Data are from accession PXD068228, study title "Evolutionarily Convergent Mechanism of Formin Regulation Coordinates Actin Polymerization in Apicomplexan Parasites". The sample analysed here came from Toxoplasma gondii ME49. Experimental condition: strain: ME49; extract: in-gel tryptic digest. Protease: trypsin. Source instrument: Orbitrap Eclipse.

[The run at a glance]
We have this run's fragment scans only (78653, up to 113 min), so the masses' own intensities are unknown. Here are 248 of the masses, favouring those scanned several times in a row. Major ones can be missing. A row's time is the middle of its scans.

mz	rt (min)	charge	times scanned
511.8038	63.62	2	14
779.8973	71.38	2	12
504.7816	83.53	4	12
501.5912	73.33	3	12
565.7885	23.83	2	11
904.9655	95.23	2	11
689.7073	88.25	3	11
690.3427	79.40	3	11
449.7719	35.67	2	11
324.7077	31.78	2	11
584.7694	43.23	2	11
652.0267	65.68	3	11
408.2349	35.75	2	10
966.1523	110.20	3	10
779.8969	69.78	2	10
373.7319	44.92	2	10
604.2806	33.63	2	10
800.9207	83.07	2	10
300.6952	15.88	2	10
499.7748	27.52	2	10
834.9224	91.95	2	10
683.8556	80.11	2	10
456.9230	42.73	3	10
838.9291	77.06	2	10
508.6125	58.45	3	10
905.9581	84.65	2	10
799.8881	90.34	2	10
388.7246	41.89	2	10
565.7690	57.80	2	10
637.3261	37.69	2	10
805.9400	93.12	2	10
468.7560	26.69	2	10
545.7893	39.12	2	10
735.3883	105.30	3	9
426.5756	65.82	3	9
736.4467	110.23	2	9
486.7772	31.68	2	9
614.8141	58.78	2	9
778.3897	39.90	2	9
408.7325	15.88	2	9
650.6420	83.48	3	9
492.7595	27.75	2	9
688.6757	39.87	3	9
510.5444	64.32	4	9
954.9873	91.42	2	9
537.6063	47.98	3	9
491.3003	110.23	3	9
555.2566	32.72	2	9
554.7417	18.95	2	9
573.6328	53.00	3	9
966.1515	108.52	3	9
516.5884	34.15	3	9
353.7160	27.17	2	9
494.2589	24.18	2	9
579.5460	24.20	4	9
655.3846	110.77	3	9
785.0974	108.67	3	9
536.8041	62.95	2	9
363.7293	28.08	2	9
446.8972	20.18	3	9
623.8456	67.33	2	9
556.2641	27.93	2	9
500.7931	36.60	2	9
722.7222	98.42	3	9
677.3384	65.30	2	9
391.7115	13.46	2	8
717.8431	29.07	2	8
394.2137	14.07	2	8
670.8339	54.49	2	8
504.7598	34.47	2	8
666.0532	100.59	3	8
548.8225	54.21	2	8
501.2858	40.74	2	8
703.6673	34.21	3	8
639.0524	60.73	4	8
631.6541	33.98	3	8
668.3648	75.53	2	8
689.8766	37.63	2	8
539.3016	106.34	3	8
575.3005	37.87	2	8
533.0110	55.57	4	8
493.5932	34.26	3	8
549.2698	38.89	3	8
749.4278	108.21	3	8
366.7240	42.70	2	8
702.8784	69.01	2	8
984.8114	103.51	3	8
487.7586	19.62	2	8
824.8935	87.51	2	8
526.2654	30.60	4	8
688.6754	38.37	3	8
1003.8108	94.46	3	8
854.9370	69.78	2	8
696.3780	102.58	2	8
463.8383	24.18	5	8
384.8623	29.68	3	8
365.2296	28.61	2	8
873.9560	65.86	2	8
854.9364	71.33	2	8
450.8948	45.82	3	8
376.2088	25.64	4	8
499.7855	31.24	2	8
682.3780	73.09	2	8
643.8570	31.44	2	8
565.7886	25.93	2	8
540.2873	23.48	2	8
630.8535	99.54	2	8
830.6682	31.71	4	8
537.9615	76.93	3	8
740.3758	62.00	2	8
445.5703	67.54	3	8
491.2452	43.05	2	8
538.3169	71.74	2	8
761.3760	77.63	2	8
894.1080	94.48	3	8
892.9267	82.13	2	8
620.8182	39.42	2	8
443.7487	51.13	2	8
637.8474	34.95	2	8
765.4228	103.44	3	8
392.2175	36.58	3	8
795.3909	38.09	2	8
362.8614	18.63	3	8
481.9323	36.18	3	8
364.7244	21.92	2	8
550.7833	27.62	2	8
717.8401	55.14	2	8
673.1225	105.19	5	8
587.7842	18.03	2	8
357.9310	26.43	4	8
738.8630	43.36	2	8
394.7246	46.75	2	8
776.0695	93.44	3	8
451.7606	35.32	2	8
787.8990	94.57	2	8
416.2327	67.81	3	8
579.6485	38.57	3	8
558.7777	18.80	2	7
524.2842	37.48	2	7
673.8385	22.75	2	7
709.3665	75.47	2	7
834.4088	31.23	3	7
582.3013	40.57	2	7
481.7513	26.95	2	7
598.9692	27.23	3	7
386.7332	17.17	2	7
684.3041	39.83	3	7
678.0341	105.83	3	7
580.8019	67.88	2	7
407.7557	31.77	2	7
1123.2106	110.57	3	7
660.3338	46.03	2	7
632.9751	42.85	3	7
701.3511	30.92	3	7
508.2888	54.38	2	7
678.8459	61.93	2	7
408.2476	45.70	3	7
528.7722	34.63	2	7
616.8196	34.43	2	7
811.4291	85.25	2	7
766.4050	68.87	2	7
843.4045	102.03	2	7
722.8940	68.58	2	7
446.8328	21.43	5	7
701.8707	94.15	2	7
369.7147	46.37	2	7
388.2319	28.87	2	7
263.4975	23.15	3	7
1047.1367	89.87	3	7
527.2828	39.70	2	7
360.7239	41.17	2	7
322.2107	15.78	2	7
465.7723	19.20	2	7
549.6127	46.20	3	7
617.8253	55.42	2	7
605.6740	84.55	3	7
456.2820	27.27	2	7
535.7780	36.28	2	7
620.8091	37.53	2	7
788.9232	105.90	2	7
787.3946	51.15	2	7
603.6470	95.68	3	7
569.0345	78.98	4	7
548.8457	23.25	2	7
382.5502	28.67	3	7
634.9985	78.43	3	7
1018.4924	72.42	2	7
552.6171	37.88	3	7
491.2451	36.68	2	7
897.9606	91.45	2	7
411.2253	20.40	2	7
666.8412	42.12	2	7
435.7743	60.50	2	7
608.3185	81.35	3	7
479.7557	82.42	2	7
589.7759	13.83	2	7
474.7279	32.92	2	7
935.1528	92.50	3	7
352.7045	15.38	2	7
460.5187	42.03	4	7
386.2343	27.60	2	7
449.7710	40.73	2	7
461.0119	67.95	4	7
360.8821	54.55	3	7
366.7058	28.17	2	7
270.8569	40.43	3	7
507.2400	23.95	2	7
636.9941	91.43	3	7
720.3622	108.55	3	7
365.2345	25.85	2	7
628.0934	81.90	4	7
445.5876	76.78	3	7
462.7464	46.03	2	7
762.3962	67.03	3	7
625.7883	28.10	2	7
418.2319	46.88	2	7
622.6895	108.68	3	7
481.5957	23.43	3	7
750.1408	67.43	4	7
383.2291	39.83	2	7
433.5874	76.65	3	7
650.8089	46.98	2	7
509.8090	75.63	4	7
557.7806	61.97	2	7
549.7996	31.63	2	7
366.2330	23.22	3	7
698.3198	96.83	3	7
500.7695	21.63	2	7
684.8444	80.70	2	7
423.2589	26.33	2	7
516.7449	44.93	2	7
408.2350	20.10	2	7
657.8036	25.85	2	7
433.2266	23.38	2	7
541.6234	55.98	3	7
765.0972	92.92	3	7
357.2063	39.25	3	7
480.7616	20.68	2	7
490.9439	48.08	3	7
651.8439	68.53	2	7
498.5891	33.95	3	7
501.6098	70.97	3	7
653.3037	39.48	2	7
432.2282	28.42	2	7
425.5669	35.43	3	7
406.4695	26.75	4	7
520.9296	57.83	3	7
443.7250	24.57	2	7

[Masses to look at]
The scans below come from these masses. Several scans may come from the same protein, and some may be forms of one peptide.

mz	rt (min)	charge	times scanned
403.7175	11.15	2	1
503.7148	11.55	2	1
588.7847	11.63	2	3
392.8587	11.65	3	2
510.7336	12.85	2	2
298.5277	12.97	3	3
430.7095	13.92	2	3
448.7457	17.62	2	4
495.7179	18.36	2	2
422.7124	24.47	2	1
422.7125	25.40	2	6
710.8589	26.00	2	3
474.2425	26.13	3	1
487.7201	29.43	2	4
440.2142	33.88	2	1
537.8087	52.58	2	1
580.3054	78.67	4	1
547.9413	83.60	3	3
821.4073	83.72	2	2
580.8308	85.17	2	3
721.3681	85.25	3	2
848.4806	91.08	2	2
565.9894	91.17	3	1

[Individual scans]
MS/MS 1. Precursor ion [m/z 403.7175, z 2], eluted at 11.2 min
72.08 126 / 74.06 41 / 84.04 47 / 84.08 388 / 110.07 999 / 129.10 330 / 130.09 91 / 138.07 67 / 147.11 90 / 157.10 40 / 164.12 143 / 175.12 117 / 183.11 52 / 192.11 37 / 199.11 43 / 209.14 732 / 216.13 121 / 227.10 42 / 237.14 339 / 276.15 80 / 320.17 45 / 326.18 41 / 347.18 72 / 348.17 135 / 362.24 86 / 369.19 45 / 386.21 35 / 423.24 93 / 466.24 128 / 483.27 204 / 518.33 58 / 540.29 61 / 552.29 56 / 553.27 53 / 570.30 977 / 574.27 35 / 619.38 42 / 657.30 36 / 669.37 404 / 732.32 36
Top candidate: HVSPPNR
Confidence: 99%
Next best: none close
Matched peaks: 72.08 (V immonium), 110.07 (H immonium), 175.12 (y1), 209.14 (a2), 237.14 (b2), 326.18 (y6-H2O^2), 369.19 (y3-NH3), 386.21 (y3), 466.24 (y4-NH3), 483.27 (y4), 552.29 (y5-H2O), 553.27 (y5-NH3), 570.30 (y5), 669.37 (y6)

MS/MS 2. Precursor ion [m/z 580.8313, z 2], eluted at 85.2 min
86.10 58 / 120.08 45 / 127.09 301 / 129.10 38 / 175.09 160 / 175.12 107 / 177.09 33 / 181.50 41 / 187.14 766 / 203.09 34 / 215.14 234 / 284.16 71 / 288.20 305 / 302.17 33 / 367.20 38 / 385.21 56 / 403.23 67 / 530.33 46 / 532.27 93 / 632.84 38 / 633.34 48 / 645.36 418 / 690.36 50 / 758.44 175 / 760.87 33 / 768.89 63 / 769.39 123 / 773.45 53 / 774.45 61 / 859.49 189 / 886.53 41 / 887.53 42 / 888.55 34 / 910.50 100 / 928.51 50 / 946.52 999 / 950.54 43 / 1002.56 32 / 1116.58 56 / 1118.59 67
Top candidate: TLSTILEDLR
Confidence: 99%
Next best: none close
Matched peaks: 86.10 (L/I immonium), 175.12 (y1), 187.14 (a2), 215.14 (b2), 284.16 (b3-H2O), 288.20 (y2), 302.17 (b3), 385.21 (b4-H2O), 403.23 (y3), 532.27 (y4), 645.36 (y5), 859.49 (y7), 928.51 (y8-H2O), 946.52 (y8)

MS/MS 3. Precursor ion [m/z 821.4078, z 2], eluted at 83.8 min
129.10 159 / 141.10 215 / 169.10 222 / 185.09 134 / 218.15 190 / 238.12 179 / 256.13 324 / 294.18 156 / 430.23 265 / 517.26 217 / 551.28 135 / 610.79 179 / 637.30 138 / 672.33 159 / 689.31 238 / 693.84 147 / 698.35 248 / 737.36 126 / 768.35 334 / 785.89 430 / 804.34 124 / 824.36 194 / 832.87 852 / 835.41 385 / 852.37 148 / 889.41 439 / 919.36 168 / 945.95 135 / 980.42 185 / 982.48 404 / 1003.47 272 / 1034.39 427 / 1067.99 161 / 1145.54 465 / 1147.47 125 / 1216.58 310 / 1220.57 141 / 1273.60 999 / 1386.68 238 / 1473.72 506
Top candidate: APSLGAYFHFEQFK
Confidence: 99%
Next best: none close
Matched peaks: 129.10 (y1-H2O), 141.10 (a2), 169.10 (b2), 185.09 (internal PS), 238.12 (b3-H2O), 256.13 (b3), 294.18 (y2), 551.28 (y4), 610.79 (b11^2), 637.30 (y10^2), 693.84 (y11^2), 698.35 (y5), 737.36 (y12^2), 785.89 (y13^2), 835.41 (y6), 982.48 (y7), 1145.54 (y8), 1216.58 (y9), 1220.57 (b11), 1273.60 (y10), 1386.68 (y11), 1473.72 (y12)
Likely also present: RKEEEPAHENWEELLDELDDDGDSPDAK, charge 4, m/z 821.11; its peaks: 218.15 (y2), 430.23 (y4), 517.26 (y5), 672.33 (b5), 689.31 (y7), 804.34 (y8), 919.36 (y9), 1034.39 (y10), 1147.47 (y11)

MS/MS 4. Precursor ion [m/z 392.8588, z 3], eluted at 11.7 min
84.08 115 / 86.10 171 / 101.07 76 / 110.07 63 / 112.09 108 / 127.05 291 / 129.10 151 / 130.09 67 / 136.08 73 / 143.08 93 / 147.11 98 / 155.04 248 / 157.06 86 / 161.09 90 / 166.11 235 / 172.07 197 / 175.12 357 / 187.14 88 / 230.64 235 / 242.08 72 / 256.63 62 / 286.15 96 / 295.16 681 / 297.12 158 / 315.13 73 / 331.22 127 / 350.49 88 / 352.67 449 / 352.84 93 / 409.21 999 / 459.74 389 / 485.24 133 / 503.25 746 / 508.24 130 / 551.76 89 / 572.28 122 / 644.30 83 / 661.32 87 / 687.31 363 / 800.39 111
Top candidate: GNSTLDEERR
Confidence: 99%
Next best: none close
Matched peaks: 86.10 (L/I immonium), 112.09 (R-NH3 immonium), 155.04 (b2-NH3), 166.11 (y2^2), 172.07 (b2), 175.12 (y1), 230.64 (y3^2), 242.08 (b3-NH3), 286.15 (y4-H2O^2), 295.16 (y4^2), 331.22 (y2), 352.67 (y5^2), 409.21 (y6^2), 459.74 (y7^2), 503.25 (y8^2), 551.76 (y9-NH3^2), 572.28 (y4-NH3), 687.31 (y5-NH3), 800.39 (y6-NH3)

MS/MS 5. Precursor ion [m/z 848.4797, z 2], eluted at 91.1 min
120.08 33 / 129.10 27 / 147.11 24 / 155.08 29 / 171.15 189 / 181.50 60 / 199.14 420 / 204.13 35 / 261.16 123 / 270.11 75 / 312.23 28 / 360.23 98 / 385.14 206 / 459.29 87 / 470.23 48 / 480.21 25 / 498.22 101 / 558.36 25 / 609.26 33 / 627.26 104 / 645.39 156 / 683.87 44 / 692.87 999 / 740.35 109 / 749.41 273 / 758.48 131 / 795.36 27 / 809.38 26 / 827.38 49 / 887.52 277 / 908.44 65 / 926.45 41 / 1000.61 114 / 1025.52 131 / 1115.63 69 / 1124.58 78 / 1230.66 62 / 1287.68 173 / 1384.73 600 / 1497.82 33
Top candidate: VVLPGDDIEISVVVGGK
Confidence: 99%
Next best: none close
Matched peaks: 129.10 (y1-H2O), 147.11 (y1), 155.08 (internal PG), 171.15 (a2), 199.14 (b2), 204.13 (y2), 261.16 (y3), 270.11 (internal PGD), 312.23 (b3), 360.23 (y4), 385.14 (internal PGDD), 459.29 (y5), 498.22 (internal PGDDI), 558.36 (y6), 627.26 (internal PGDDIE), 645.39 (y7), 683.87 (y14-H2O^2), 692.87 (y14^2), 749.41 (y15^2), 758.48 (y8), 887.52 (y9), 1000.61 (y10), 1115.63 (y11), 1230.66 (y12), 1287.68 (y13), 1384.73 (y14), 1497.82 (y15)

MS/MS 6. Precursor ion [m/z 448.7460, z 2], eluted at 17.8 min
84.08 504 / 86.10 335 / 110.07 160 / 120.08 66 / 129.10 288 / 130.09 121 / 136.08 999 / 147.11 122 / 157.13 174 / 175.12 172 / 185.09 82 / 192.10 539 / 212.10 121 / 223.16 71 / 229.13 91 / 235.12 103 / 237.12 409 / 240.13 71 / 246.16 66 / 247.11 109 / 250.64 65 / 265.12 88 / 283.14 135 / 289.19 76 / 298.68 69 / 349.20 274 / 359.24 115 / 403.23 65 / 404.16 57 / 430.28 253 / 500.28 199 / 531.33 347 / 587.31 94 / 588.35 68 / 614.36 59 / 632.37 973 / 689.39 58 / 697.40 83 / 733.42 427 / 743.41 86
Top candidate: YTTTAIAR
Confidence: 99%
Next best: none close
Matched peaks: 86.10 (L/I immonium), 136.08 (Y immonium), 175.12 (y1), 229.13 (y2-NH3), 237.12 (a2), 246.16 (y2), 247.11 (b2-H2O), 265.12 (b2), 359.24 (y3), 430.28 (y4), 531.33 (y5), 614.36 (y6-H2O), 632.37 (y6), 733.42 (y7)

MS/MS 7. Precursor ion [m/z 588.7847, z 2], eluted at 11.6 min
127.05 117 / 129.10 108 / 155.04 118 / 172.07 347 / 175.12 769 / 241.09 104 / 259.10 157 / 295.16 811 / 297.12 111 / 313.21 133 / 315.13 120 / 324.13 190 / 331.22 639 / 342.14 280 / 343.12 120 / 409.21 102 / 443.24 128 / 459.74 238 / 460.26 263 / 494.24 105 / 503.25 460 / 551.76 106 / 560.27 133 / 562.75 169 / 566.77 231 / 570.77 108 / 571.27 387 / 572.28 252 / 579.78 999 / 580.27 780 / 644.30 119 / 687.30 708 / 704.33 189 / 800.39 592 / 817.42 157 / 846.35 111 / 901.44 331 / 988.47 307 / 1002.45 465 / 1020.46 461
The same neutral mass as scan 4, in a different charge state and at about the same time. Shared peaks include scan 4's b2, y1, y2, y6^2, y7^2 and y8^2.
Top candidate: GNSTLDEERR
Confidence: 99%
Next best: none close
Matched peaks: 155.04 (b2-NH3), 172.07 (b2), 175.12 (y1), 241.09 (b3-H2O), 259.10 (b3), 313.21 (y2-H2O), 331.22 (y2), 342.14 (b4-H2O), 343.12 (b4-NH3), 409.21 (y6^2), 443.24 (y3-NH3), 459.74 (y7^2), 460.26 (y3), 494.24 (y8-H2O^2), 503.25 (y8^2), 551.76 (y9-NH3^2), 560.27 (y9^2), 572.28 (y4-NH3), 579.78 (parent-H2O^2), 580.27 (parent-NH3^2), 687.30 (y5-NH3), 704.33 (y5), 800.39 (y6-NH3), 817.42 (y6), 846.35 (b8), 901.44 (y7-NH3), 988.47 (y8-NH3), 1002.45 (b9)

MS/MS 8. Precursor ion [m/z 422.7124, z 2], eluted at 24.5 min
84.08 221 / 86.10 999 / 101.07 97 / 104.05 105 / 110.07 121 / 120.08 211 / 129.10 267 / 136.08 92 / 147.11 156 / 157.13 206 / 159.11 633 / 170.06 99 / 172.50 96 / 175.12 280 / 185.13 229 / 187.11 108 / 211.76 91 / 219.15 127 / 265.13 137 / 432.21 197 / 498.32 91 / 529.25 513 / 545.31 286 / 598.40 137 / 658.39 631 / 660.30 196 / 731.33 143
Top candidate: IAMPPC[Carbamidomethyl]R
Confidence: 99%
Next best: none close
Matched peaks: 86.10 (L/I immonium), 104.05 (M immonium), 157.13 (a2), 175.12 (y1), 185.13 (b2), 265.13 (y4^2), 529.25 (y4), 660.30 (y5), 731.33 (y6)

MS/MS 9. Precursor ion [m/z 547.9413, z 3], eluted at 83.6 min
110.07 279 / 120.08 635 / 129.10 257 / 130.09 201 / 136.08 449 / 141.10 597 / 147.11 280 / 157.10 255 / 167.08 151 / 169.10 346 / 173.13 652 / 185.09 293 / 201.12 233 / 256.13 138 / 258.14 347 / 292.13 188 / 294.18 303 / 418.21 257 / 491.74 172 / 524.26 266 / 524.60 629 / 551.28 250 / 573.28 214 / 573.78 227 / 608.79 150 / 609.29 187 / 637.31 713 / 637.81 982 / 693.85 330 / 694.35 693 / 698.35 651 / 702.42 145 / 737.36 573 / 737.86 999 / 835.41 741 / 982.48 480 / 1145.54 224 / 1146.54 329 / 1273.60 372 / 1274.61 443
The same neutral mass as scan 3, in a different charge state and at about the same time. Shared peaks include scan 3's y5, y6, y7, y8, y10, y10^2, y11^2 and y12^2.
Top candidate: APSLGAYFHFEQFK
Confidence: 99%
Next best: none close
Matched peaks: 110.07 (H immonium), 120.08 (F immonium), 129.10 (y1-H2O), 130.09 (y1-NH3), 136.08 (Y immonium), 141.10 (a2), 147.11 (y1), 157.10 (internal PS-CO), 167.08 (internal PS-H2O), 169.10 (b2), 173.13 (internal SL-CO), 185.09 (internal PS), 201.12 (internal SL), 256.13 (b3), 258.14 (internal SLG), 292.13 (internal GAY), 294.18 (y2), 418.21 (y6^2), 491.74 (y7^2), 524.26 (y13^3), 551.28 (y4), 573.28 (y8^2), 573.78 (y8^2 M+1), 608.79 (y9^2), 609.29 (y9^2 M+1), 637.31 (y10^2), 637.81 (y10^2 M+1), 693.85 (y11^2), 698.35 (y5), 737.36 (y12^2), 737.86 (y12^2 M+1), 835.41 (y6), 982.48 (y7), 1145.54 (y8), 1273.60 (y10), 1274.61 (y10 M+1)

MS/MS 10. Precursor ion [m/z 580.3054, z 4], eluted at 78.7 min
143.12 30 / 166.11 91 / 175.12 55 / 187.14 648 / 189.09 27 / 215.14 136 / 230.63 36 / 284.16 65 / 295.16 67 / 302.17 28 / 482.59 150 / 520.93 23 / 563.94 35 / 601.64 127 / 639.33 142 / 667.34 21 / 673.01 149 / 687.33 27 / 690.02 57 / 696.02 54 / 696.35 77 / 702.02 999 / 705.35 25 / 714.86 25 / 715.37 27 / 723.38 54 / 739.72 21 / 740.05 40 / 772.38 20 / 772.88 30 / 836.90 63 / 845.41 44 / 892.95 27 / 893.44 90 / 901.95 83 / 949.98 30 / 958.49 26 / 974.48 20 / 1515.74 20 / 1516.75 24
Compared with scan 4, the neutral mass is about 1141.64 Da heavier. Recurring here: scan 4's y1, y2^2, y3^2 and y4^2.
Top candidate: TLSTILEDLRGNSTLDEERR
Confidence: 99%
Next best: none close
Matched peaks: 166.11 (y2^2), 175.12 (y1), 187.14 (a2), 189.09 (internal ST), 215.14 (b2), 230.63 (y3^2), 284.16 (b3-H2O), 295.16 (y4^2), 302.17 (b3), 482.59 (y12^3), 520.93 (y13^3), 563.94 (y14^3), 601.64 (y15^3), 639.33 (y16^3), 673.01 (y17^3), 702.02 (y18^3), 714.86 (y12-NH3^2), 715.37 (b19^3), 723.38 (y12^2), 739.72 (y19^3), 740.05 (y19^3 M+1), 772.38 (y13-NH3^2), 772.88 (y13-NH3^2 M+1), 836.90 (y14-NH3^2), 845.41 (y14^2), 892.95 (y15-H2O^2), 893.44 (y15-NH3^2), 901.95 (y15^2), 949.98 (y16-NH3^2), 958.49 (y16^2)

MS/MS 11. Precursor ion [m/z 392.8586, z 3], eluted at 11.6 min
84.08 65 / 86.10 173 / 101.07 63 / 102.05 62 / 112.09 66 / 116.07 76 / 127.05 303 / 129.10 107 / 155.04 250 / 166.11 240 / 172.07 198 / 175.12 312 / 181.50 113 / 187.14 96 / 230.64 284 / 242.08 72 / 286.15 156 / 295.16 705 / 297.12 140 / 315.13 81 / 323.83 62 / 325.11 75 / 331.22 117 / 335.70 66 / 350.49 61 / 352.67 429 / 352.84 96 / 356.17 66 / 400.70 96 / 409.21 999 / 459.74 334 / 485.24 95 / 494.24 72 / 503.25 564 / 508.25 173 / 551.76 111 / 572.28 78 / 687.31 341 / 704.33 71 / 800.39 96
The same precursor as scan 4 and at about the same time. Recurring here: scan 4's y2, y2^2, y3^2, y4^2, y5^2, y6^2, y7^2 and y8^2.
Top candidate: GNSTLDEERR
Confidence: 99%
Next best: none close
Matched peaks: 86.10 (L/I immonium), 102.05 (E immonium), 112.09 (R-NH3 immonium), 155.04 (b2-NH3), 166.11 (y2^2), 172.07 (b2), 175.12 (y1), 230.64 (y3^2), 242.08 (b3-NH3), 286.15 (y4-H2O^2), 295.16 (y4^2), 331.22 (y2), 352.67 (y5^2), 400.70 (y6-NH3^2), 409.21 (y6^2), 459.74 (y7^2), 494.24 (y8-H2O^2), 503.25 (y8^2), 551.76 (y9-NH3^2), 572.28 (y4-NH3), 687.31 (y5-NH3), 704.33 (y5), 800.39 (y6-NH3)

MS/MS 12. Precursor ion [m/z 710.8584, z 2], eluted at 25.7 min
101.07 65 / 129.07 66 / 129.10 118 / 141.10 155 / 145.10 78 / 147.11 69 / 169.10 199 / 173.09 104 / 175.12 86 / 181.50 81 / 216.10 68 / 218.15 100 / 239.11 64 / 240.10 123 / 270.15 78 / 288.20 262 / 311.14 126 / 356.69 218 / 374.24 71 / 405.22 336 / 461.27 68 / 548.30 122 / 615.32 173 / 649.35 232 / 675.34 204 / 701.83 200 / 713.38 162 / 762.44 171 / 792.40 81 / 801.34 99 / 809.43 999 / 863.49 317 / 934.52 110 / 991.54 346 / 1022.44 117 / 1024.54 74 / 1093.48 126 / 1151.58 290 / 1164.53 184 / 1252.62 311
Top candidate: APTC[Carbamidomethyl]GATITSSGVAK
Confidence: 99%
Next best: none close
Matched peaks: 101.07 (internal GA-CO), 129.07 (internal GA), 129.10 (y1-H2O), 141.10 (a2), 145.10 (internal AT-CO), 147.11 (y1), 169.10 (b2), 173.09 (internal AT), 218.15 (y2), 270.15 (b3), 374.24 (y4), 461.27 (y5), 548.30 (y6), 649.35 (y7), 675.34 (y14^2), 762.44 (y8), 863.49 (y9), 934.52 (y10), 991.54 (y11), 1151.58 (y12), 1252.62 (y13)

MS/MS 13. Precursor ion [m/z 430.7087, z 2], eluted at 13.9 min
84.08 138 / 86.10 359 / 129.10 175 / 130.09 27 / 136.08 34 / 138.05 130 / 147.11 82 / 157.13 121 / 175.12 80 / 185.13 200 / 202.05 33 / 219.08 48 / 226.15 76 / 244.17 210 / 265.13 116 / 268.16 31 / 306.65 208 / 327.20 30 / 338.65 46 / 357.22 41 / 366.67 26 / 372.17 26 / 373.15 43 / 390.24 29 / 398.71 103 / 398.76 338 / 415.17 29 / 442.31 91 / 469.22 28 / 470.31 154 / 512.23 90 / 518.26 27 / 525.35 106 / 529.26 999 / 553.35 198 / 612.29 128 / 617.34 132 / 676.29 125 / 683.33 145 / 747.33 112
Relative to scan 8, this peptide measures about 15.99 Da heavier. The peaks in common include scan 8's b2, y1, y4 and y4^2. Moved by the same mass: scan 8's y5 to 676.29, y6 to 747.33.
Top candidate: IAM[Oxidation]PPC[Carbamidomethyl]R
Confidence: 99%
Next best: none close
Matched peaks: 86.10 (L/I immonium), 157.13 (a2), 175.12 (y1), 185.13 (b2), 219.08 (internal AM[Oxidation]), 265.13 (y4^2), 268.16 (b3-CH4SO), 306.65 (y5-CH4SO^2), 338.65 (y5^2), 398.71 (parent-CH4SO^2), 415.17 (y3-NH3), 512.23 (y4-NH3), 529.26 (y4), 612.29 (y5-CH4SO), 676.29 (y5), 683.33 (y6-CH4SO), 747.33 (y6)

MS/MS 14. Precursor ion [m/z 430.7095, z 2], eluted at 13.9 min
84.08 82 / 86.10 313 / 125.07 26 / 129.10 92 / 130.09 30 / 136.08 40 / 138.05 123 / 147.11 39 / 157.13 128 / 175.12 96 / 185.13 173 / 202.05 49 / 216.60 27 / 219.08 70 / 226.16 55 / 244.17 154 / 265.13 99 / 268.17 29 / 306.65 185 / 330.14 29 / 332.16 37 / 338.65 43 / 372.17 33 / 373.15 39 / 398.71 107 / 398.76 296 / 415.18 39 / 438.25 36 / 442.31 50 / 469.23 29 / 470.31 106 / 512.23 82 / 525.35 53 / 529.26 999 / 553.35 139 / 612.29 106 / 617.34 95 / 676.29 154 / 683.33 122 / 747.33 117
The same precursor as scan 13 and at about the same time. Recurring here: that scan's b2, y1, y4, y4^2, y5, y5^2 and y6.
Top candidate: IAM[Oxidation]PPC[Carbamidomethyl]R
Confidence: 99%
Next best: none close
Matched peaks: 86.10 (L/I immonium), 157.13 (a2), 175.12 (y1), 185.13 (b2), 219.08 (internal AM[Oxidation]), 265.13 (y4^2), 268.17 (b3-CH4SO), 306.65 (y5-CH4SO^2), 332.16 (b3), 338.65 (y5^2), 398.71 (parent-CH4SO^2), 415.18 (y3-NH3), 512.23 (y4-NH3), 529.26 (y4), 612.29 (y5-CH4SO), 676.29 (y5), 683.33 (y6-CH4SO), 747.33 (y6)

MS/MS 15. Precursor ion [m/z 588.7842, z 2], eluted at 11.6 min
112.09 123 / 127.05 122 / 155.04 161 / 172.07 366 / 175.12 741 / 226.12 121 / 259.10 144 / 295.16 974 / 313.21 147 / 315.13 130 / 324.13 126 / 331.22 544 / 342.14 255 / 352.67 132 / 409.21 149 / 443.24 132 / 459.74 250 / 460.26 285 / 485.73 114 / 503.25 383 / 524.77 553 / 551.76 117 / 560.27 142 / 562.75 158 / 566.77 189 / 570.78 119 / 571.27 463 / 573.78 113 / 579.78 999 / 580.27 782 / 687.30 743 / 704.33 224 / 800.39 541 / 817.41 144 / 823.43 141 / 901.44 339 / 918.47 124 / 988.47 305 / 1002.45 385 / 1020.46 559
Same neutral mass as scan 11, at another charge and at about the same time. Recurring here: scan 11's b2, y1, y2, y5, y5^2, y6^2, y7^2 and y8^2.
Top candidate: GNSTLDEERR
Confidence: 99%
Next best: none close
Matched peaks: 112.09 (R-NH3 immonium), 155.04 (b2-NH3), 172.07 (b2), 175.12 (y1), 259.10 (b3), 313.21 (y2-H2O), 331.22 (y2), 342.14 (b4-H2O), 352.67 (y5^2), 409.21 (y6^2), 443.24 (y3-NH3), 459.74 (y7^2), 460.26 (y3), 503.25 (y8^2), 551.76 (y9-NH3^2), 560.27 (y9^2), 579.78 (parent-H2O^2), 580.27 (parent-NH3^2), 687.30 (y5-NH3), 704.33 (y5), 800.39 (y6-NH3), 817.41 (y6), 901.44 (y7-NH3), 918.47 (y7), 988.47 (y8-NH3), 1002.45 (b9)

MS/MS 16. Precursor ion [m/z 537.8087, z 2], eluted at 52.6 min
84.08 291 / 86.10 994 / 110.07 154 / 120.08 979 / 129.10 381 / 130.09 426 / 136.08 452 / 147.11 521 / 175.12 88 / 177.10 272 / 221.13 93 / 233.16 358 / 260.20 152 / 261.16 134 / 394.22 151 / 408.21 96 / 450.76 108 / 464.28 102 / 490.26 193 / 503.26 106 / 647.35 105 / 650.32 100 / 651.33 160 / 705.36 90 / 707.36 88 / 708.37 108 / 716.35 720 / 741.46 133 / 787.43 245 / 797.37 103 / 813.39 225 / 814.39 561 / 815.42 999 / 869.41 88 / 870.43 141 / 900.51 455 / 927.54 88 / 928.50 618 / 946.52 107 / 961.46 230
Top candidate: FWRPEVLK
Confidence: 99%
Next best: none close
Matched peaks: 84.08 (K-NH3 immonium), 86.10 (L/I immonium), 120.08 (F immonium), 129.10 (y1-H2O), 130.09 (y1-NH3), 147.11 (y1), 260.20 (y2), 408.21 (b6^2), 464.28 (y7^2), 490.26 (b3), 716.35 (b5), 741.46 (y6), 787.43 (a6), 815.42 (b6), 900.51 (a7), 927.54 (y7), 928.50 (b7)

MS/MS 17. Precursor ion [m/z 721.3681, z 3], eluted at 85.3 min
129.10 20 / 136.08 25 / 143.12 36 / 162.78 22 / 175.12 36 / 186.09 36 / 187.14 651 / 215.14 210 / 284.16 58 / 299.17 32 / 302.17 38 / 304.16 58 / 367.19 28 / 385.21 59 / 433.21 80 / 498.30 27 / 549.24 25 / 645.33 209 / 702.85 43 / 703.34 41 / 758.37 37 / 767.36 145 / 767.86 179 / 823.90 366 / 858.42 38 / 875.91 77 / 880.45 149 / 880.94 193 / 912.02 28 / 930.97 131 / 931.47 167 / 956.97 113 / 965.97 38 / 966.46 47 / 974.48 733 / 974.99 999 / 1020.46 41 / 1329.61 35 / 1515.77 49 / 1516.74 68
Against scan 10, this peptide measures about 156.11 Da lighter. Recurring here: that scan's b2, b3 and y1. Moved by the same mass, divided by the ion's charge: that scan's y12^2 to 645.33 (y11^2 here), y14^2 to 767.36 (y13^2 here), y15^2 to 823.90 (y14^2 here), y16^2 to 880.45 (y15^2 here).
Top candidate: TLSTILEDLRGNSTLDEER
Confidence: 99%
Next best: none close
Matched peaks: 175.12 (y1), 187.14 (a2), 215.14 (b2), 284.16 (b3-H2O), 302.17 (b3), 304.16 (y2), 385.21 (b4-H2O), 433.21 (y3), 498.30 (b5-H2O), 645.33 (y11^2), 702.85 (y12^2), 767.36 (y13^2), 767.86 (y13^2 M+1), 823.90 (y14^2), 880.45 (y15^2), 880.94 (y15^2 M+1), 930.97 (y16^2), 931.47 (y16^2 M+1), 965.97 (y17-NH3^2), 974.48 (y17^2), 974.99 (y17^2 M+1), 1020.46 (y9)

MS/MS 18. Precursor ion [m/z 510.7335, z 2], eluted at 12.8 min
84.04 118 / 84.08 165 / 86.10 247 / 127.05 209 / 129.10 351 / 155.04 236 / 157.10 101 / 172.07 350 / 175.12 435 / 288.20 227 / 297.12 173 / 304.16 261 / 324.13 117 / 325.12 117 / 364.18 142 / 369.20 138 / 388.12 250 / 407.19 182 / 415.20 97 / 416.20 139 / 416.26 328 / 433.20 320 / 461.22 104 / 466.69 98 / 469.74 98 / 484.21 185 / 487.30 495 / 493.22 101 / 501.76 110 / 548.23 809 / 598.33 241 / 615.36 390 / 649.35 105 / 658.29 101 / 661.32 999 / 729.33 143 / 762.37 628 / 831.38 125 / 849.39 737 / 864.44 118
Against scan 15, this peptide measures about 156.10 Da lighter. Shared peaks include that scan's b2 and y1. Moved by the same mass: scan 15's y3 to 304.16 (y2 here), y5 to 548.23 (y4 here), y6 to 661.32 (y5 here), y7 to 762.37 (y6 here).
Top candidate: GNSTLDEER
Confidence: 99%
Next best: none close
Matched peaks: 84.04 (E-H2O immonium), 86.10 (L/I immonium), 155.04 (b2-NH3), 172.07 (b2), 175.12 (y1), 304.16 (y2), 415.20 (y3-H2O), 433.20 (y3), 548.23 (y4), 661.32 (y5), 762.37 (y6), 831.38 (y7-H2O), 849.39 (y7)

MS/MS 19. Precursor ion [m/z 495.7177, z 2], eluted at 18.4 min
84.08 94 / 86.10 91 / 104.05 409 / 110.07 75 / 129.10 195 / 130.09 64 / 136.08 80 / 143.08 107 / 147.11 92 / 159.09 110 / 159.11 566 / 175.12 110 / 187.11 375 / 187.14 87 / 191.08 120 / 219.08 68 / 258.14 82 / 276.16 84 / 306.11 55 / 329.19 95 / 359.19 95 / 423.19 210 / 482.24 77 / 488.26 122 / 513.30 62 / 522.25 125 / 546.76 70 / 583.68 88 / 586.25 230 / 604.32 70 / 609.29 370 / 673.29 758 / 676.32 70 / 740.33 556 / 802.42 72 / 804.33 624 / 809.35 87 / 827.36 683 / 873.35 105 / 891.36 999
Top candidate: VSMSYM[Oxidation]EK
Confidence: 99%
Next best: none close
Matched peaks: 84.08 (K-NH3 immonium), 104.05 (M immonium), 129.10 (y1-H2O), 130.09 (y1-NH3), 136.08 (Y immonium), 147.11 (y1), 159.11 (a2), 187.11 (b2), 191.08 (internal SM-CO), 219.08 (internal SM), 258.14 (y2-H2O), 276.16 (y2), 306.11 (internal SMS), 359.19 (y3-CH4SO), 423.19 (y3), 522.25 (y4-CH4SO), 586.25 (y4), 609.29 (y5-CH4SO), 673.29 (y5), 740.33 (y6-CH4SO), 804.33 (y6), 827.36 (y7-CH4SO), 873.35 (y7-H2O), 891.36 (y7)

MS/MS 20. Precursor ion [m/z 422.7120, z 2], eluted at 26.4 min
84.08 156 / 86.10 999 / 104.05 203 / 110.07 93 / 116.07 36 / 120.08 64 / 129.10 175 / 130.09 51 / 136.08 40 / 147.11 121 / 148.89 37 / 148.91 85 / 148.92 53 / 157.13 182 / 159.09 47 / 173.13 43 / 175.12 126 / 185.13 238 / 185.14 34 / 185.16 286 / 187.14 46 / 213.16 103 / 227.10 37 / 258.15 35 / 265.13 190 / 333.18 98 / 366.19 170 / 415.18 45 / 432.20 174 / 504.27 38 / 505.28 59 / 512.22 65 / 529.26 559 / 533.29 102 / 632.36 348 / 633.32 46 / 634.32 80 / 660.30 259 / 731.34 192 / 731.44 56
Same precursor as scan 8, but 2 min later. Recurring here: scan 8's b2, y1, y4, y4^2, y5 and y6.
Top candidate: IAMPPC[Carbamidomethyl]R
Confidence: 99%
Next best: none close
Matched peaks: 86.10 (L/I immonium), 104.05 (M immonium), 157.13 (a2), 175.12 (y1), 185.13 (b2), 265.13 (y4^2), 432.20 (y3), 529.26 (y4), 660.30 (y5), 731.34 (y6)

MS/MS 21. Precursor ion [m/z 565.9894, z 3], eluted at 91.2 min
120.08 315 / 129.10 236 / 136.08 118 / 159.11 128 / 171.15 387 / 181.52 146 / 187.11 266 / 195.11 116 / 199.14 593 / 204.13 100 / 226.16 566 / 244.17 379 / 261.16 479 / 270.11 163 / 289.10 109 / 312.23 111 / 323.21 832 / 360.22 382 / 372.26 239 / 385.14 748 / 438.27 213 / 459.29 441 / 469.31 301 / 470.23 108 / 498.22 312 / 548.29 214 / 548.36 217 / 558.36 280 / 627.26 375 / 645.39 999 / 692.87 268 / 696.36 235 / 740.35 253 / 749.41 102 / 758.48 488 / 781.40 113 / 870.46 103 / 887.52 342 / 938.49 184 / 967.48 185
Same neutral mass as scan 5, at another charge and at about the same time. The peaks in common include scan 5's y4, y5, y6, y7, y8, y9, y14^2 and y15^2.
Top candidate: VVLPGDDIEISVVVGGK
Confidence: 99%
Next best: none close
Matched peaks: 129.10 (y1-H2O), 171.15 (a2), 187.11 (y2-NH3), 199.14 (b2), 204.13 (y2), 261.16 (y3), 270.11 (internal PGD), 312.23 (b3), 360.22 (y4), 385.14 (internal PGDD), 459.29 (y5), 498.22 (internal PGDDI), 558.36 (y6), 627.26 (internal PGDDIE), 645.39 (y7), 692.87 (y14^2), 696.36 (b7), 749.41 (y15^2), 758.48 (y8), 887.52 (y9), 938.49 (b9)

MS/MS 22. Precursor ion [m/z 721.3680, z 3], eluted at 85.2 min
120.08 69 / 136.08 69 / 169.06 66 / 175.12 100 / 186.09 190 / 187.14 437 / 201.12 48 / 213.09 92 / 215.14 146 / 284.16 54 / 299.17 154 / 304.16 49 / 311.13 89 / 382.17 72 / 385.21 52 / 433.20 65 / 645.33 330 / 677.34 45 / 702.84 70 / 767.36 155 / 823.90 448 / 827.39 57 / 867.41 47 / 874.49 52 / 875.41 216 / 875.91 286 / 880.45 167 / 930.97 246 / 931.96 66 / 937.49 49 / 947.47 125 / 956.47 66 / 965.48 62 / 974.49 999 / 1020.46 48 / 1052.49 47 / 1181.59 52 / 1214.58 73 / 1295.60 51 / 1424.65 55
Same precursor as scan 17 and at about the same time. The peaks in common include that scan's y9, y11^2, y12^2, y13^2, y14^2, y15^2, y16^2 and y17^2.
Top candidate: TLSTILEDLRGNSTLDEER
Confidence: 99%
Next best: none close
Matched peaks: 175.12 (y1), 187.14 (a2), 201.12 (internal LS), 215.14 (b2), 284.16 (b3-H2O), 304.16 (y2), 385.21 (b4-H2O), 433.20 (y3), 645.33 (y11^2), 702.84 (y12^2), 767.36 (y13^2), 823.90 (y14^2), 880.45 (y15^2), 930.97 (y16^2), 965.48 (y17-H2O^2), 974.49 (y17^2), 1020.46 (y9)

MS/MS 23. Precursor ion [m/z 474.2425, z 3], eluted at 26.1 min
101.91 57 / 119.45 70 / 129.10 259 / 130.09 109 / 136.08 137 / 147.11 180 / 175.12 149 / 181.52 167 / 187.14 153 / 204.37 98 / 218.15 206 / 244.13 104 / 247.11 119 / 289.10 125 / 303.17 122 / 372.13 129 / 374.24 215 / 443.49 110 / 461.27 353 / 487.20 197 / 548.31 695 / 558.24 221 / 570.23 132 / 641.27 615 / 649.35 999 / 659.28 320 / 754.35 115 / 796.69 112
The same neutral mass as scan 12, in a different charge state and at about the same time. The peaks in common include that scan's y1, y2, y4, y5, y6 and y7.
Top candidate: APTC[Carbamidomethyl]GATITSSGVAK
Confidence: 99%
Next best: none close
Matched peaks: 129.10 (y1-H2O), 130.09 (y1-NH3), 147.11 (y1), 218.15 (y2), 244.13 (internal SGV), 289.10 (internal C[Carbamidomethyl]GA), 374.24 (y4), 461.27 (y5), 487.20 (b5), 548.31 (y6), 558.24 (b6), 641.27 (b7-H2O), 649.35 (y7), 659.28 (b7), 754.35 (b8-H2O)

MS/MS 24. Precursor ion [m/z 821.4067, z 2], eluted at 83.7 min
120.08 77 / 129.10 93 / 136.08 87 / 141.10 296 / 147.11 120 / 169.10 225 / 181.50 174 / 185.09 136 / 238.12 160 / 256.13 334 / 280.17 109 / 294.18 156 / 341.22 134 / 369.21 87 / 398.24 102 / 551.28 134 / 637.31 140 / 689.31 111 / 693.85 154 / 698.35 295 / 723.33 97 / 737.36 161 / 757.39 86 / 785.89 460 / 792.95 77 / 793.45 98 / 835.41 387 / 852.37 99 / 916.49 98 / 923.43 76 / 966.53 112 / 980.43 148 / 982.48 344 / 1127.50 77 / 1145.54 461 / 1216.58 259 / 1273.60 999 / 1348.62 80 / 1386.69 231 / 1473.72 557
The same precursor as scan 3 and at about the same time. Shared peaks include scan 3's y9, y10, y10^2, y11, y11^2, y12, y12^2 and y13^2.
Top candidate: APSLGAYFHFEQFK
Confidence: 99%
Next best: none close
Matched peaks: 120.08 (F immonium), 129.10 (y1-H2O), 136.08 (Y immonium), 141.10 (a2), 147.11 (y1), 169.10 (b2), 185.09 (internal PS), 238.12 (b3-H2O), 256.13 (b3), 294.18 (y2), 341.22 (a4), 369.21 (b4), 551.28 (y4), 637.31 (y10^2), 693.85 (y11^2), 698.35 (y5), 737.36 (y12^2), 785.89 (y13^2), 835.41 (y6), 982.48 (y7), 1145.54 (y8), 1216.58 (y9), 1273.60 (y10), 1386.69 (y11), 1473.72 (y12)

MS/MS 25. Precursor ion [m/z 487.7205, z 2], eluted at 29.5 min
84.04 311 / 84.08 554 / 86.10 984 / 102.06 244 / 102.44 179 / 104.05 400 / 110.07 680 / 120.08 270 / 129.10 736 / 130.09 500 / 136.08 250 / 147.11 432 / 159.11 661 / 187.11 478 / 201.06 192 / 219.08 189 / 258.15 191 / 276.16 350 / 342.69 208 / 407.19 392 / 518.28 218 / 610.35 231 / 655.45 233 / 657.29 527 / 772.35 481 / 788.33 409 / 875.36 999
Against scan 19, this peptide measures about 15.99 Da lighter. The peaks in common include that scan's b2, y1 and y2. Moved by the same mass: that scan's y3 to 407.19, y5 to 657.29, y6 to 788.33, y7 to 875.36.
Top candidate: VSMSYMEK
Confidence: 99%
Next best: none close
Matched peaks: 84.04 (E-H2O immonium), 84.08 (K-NH3 immonium), 102.06 (E immonium), 104.05 (M immonium), 129.10 (y1-H2O), 130.09 (y1-NH3), 136.08 (Y immonium), 147.11 (y1), 159.11 (a2), 187.11 (b2), 219.08 (internal SM), 258.15 (y2-H2O), 276.16 (y2), 407.19 (y3), 657.29 (y5), 788.33 (y6), 875.36 (y7)

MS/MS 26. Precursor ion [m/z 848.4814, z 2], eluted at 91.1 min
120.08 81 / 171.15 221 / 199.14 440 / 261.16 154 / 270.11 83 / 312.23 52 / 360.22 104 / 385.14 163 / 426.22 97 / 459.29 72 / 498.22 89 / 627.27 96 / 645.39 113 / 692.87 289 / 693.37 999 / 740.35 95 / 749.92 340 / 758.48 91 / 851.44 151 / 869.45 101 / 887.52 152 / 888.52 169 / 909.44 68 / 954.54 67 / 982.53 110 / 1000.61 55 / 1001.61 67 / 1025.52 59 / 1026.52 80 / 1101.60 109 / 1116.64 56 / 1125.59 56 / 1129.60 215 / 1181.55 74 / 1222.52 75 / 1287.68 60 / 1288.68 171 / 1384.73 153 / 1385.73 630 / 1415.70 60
The same neutral mass as scan 21, at another charge and at about the same time. The peaks in common include that scan's b3, y3, y4, y5, y7, y8, y9 and y14^2.
Top candidate: VVLPGDDIEISVVVGGK
Confidence: 99%
Next best: none close
Matched peaks: 171.15 (a2), 199.14 (b2), 261.16 (y3), 270.11 (internal PGD), 312.23 (b3), 360.22 (y4), 385.14 (internal PGDD), 459.29 (y5), 498.22 (internal PGDDI), 627.27 (internal PGDDIE), 645.39 (y7), 692.87 (y14^2), 758.48 (y8), 887.52 (y9), 888.52 (y9 M+1), 1000.61 (y10), 1001.61 (y10 M+1), 1287.68 (y13), 1384.73 (y14)

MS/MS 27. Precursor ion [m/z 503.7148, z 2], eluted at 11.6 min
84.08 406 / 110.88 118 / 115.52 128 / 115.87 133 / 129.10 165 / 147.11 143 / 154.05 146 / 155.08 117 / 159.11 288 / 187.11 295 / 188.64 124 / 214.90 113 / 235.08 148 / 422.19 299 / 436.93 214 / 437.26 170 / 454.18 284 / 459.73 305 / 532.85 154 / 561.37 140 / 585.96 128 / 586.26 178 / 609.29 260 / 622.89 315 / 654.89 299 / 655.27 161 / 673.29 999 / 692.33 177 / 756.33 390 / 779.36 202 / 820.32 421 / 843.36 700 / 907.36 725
Against scan 19, the neutral mass is about 15.99 Da heavier. Shared peaks include that scan's b2, y1, y4 and y5. Shifted by that mass: scan 19's y6 to 820.32, y7 to 907.36.
Top candidate: VSM[Oxidation]SYM[Oxidation]EK
Confidence: 99%
Next best: none close
Matched peaks: 84.08 (K-NH3 immonium), 129.10 (y1-H2O), 147.11 (y1), 159.11 (a2), 187.11 (b2), 454.18 (y7^2), 586.26 (y4), 609.29 (y5-CH4SO), 655.27 (y5-H2O), 673.29 (y5), 756.33 (y6-CH4SO), 820.32 (y6), 843.36 (y7-CH4SO), 907.36 (y7)

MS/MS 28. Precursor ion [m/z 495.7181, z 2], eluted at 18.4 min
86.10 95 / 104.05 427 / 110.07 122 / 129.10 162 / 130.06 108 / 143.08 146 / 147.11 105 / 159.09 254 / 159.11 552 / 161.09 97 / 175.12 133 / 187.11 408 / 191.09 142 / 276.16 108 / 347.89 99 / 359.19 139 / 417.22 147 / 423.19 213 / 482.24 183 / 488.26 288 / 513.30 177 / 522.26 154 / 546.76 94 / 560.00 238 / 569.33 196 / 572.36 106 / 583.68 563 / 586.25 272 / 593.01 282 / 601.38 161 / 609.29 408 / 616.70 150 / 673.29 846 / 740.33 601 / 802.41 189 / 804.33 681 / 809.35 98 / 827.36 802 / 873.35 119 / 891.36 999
The same precursor as scan 19 and at about the same time. Recurring here: scan 19's b2, y1, y2, y3, y4, y5, y6 and y7.
Top candidate: VSMSYM[Oxidation]EK
Confidence: 99%
Next best: none close
Matched peaks: 104.05 (M immonium), 129.10 (y1-H2O), 147.11 (y1), 159.11 (a2), 187.11 (b2), 276.16 (y2), 359.19 (y3-CH4SO), 423.19 (y3), 522.26 (y4-CH4SO), 586.25 (y4), 609.29 (y5-CH4SO), 673.29 (y5), 740.33 (y6-CH4SO), 804.33 (y6), 827.36 (y7-CH4SO), 873.35 (y7-H2O), 891.36 (y7)

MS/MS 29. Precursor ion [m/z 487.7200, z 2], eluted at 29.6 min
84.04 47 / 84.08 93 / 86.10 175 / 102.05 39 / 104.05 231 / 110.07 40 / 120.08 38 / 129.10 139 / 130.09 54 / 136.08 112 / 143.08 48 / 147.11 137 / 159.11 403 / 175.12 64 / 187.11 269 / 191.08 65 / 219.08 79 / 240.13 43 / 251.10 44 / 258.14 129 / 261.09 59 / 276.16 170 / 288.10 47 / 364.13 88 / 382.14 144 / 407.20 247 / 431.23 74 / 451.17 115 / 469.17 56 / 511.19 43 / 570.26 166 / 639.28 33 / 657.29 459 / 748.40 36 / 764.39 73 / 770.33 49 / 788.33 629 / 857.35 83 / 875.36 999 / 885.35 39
Same precursor as scan 25 and at about the same time. Shared peaks include that scan's b2, y1, y2, y3, y5, y6 and y7.
Top candidate: VSMSYMEK
Confidence: 99%
Next best: none close
Matched peaks: 84.04 (E-H2O immonium), 84.08 (K-NH3 immonium), 102.05 (E immonium), 104.05 (M immonium), 129.10 (y1-H2O), 130.09 (y1-NH3), 136.08 (Y immonium), 147.11 (y1), 159.11 (a2), 187.11 (b2), 191.08 (internal SM-CO), 219.08 (internal SM), 251.10 (internal SY), 258.14 (y2-H2O), 261.09 (internal ME), 276.16 (y2), 364.13 (internal MSY-H2O), 382.14 (internal MSY), 407.20 (y3), 469.17 (internal SMSY), 511.19 (internal SYME), 570.26 (y4), 639.28 (y5-H2O), 657.29 (y5), 770.33 (y6-H2O), 788.33 (y6), 857.35 (y7-H2O), 875.36 (y7)

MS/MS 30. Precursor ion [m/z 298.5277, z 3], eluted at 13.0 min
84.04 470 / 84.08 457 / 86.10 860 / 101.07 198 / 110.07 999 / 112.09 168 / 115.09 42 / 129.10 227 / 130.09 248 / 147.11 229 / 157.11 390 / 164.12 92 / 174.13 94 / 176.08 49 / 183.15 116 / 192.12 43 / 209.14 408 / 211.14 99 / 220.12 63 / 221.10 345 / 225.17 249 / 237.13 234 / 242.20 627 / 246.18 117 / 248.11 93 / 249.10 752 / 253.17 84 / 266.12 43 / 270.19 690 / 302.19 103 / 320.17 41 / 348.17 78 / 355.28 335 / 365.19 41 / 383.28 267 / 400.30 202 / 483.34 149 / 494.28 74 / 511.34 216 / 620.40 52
Top candidate: RLLQHVK
Confidence: 95%
Next best: none close
Matched peaks: 84.04 (Q-NH3 immonium), 84.08 (K-NH3 immonium), 86.10 (L/I immonium), 101.07 (Q immonium), 110.07 (H immonium), 112.09 (R-NH3 immonium), 129.10 (y1-H2O), 130.09 (y1-NH3), 147.11 (y1), 192.12 (y3^2), 209.14 (internal HV-CO), 237.13 (internal HV), 242.20 (a2), 246.18 (y2), 253.17 (b2-NH3), 266.12 (internal QH), 270.19 (b2), 355.28 (a3), 365.19 (internal QHV), 383.28 (b3), 483.34 (a4), 494.28 (y4-NH3), 511.34 (b4)

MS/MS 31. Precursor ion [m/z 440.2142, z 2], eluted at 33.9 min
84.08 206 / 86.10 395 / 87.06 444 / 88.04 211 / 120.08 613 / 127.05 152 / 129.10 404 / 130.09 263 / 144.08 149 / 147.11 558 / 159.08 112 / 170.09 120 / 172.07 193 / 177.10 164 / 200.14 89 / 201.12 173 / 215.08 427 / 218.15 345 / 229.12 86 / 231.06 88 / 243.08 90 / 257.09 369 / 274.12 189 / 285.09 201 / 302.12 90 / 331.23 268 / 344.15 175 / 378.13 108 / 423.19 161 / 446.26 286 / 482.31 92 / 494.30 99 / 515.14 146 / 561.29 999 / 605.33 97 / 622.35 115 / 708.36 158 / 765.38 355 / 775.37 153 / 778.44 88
Top candidate: NGFDDLAK
Confidence: 99%
Next best: none close
Matched peaks: 84.08 (K-NH3 immonium), 86.10 (L/I immonium), 87.06 (a1), 88.04 (D immonium), 120.08 (F immonium), 129.10 (y1-H2O), 130.09 (y1-NH3), 144.08 (a2), 147.11 (y1), 172.07 (b2), 200.14 (y2-H2O), 201.12 (y2-NH3), 218.15 (y2), 229.12 (internal DL), 231.06 (internal DD), 302.12 (b3-NH3), 331.23 (y3), 344.15 (internal DDL), 378.13 (internal FDD), 446.26 (y4), 561.29 (y5), 708.36 (y6), 765.38 (y7)

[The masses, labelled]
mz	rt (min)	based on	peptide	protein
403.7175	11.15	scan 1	HVSPPNR	Microtubule-binding protein (A0A125YQ73)
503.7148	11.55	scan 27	VSM[Oxidation]SYM[Oxidation]EK	Microtubule-binding protein (A0A125YQ73)
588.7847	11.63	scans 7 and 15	GNSTLDEERR	Microtubule-binding protein (A0A125YQ73)
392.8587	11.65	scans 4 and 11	GNSTLDEERR	Microtubule-binding protein (A0A125YQ73)
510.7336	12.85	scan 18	GNSTLDEER	Microtubule-binding protein (A0A125YQ73)
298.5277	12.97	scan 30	RLLQHVK	Microtubule-binding protein (A0A125YQ73)
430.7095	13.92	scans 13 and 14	IAM[Oxidation]PPC[Carbamidomethyl]R	Microtubule-binding protein (A0A125YQ73)
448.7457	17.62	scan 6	YTTTAIAR	Microtubule-binding protein (A0A125YQ73)
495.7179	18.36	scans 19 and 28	VSMSYM[Oxidation]EK	Microtubule-binding protein (A0A125YQ73)
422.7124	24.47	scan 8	IAMPPC[Carbamidomethyl]R	Microtubule-binding protein (A0A125YQ73)
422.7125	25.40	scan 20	IAMPPC[Carbamidomethyl]R	Microtubule-binding protein (A0A125YQ73)
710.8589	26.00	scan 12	APTC[Carbamidomethyl]GATITSSGVAK	Microtubule-binding protein (A0A125YQ73)
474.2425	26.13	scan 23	APTC[Carbamidomethyl]GATITSSGVAK	Microtubule-binding protein (A0A125YQ73)
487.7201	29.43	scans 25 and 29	VSMSYMEK	Microtubule-binding protein (A0A125YQ73)
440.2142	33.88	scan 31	NGFDDLAK	Microtubule-binding protein (A0A125YQ73)
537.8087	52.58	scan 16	FWRPEVLK	Microtubule-binding protein (A0A125YQ73)
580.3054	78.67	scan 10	TLSTILEDLRGNSTLDEERR	Microtubule-binding protein (A0A125YQ73)
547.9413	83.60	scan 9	APSLGAYFHFEQFK	Microtubule-binding protein (A0A125YQ73)
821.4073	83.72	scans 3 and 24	APSLGAYFHFEQFK	Microtubule-binding protein (A0A125YQ73)
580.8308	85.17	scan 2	TLSTILEDLR	Microtubule-binding protein (A0A125YQ73)
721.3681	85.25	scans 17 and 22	TLSTILEDLRGNSTLDEER	Microtubule-binding protein (A0A125YQ73)
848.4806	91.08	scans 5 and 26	VVLPGDDIEISVVVGGK	Microtubule-binding protein (A0A125YQ73)
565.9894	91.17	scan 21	VVLPGDDIEISVVVGGK	Microtubule-binding protein (A0A125YQ73)

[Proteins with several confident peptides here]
- Scans 1, 2, 3, 4, 5, 6, 7, 8, 9, 10, 11, 12, 13, 14, 15, 16, 17, 18, 19, 20, 21, 22, 23, 24, 25, 26, 27, 28, 29, 30 and 31: 15 peptides of Microtubule-binding protein (TGME49_249990, A0A125YQ73). These scans cover residues 596-616, 641-657, 666-672, 708-727, 734-748, 750-772 and 800-815 of its 838 residues.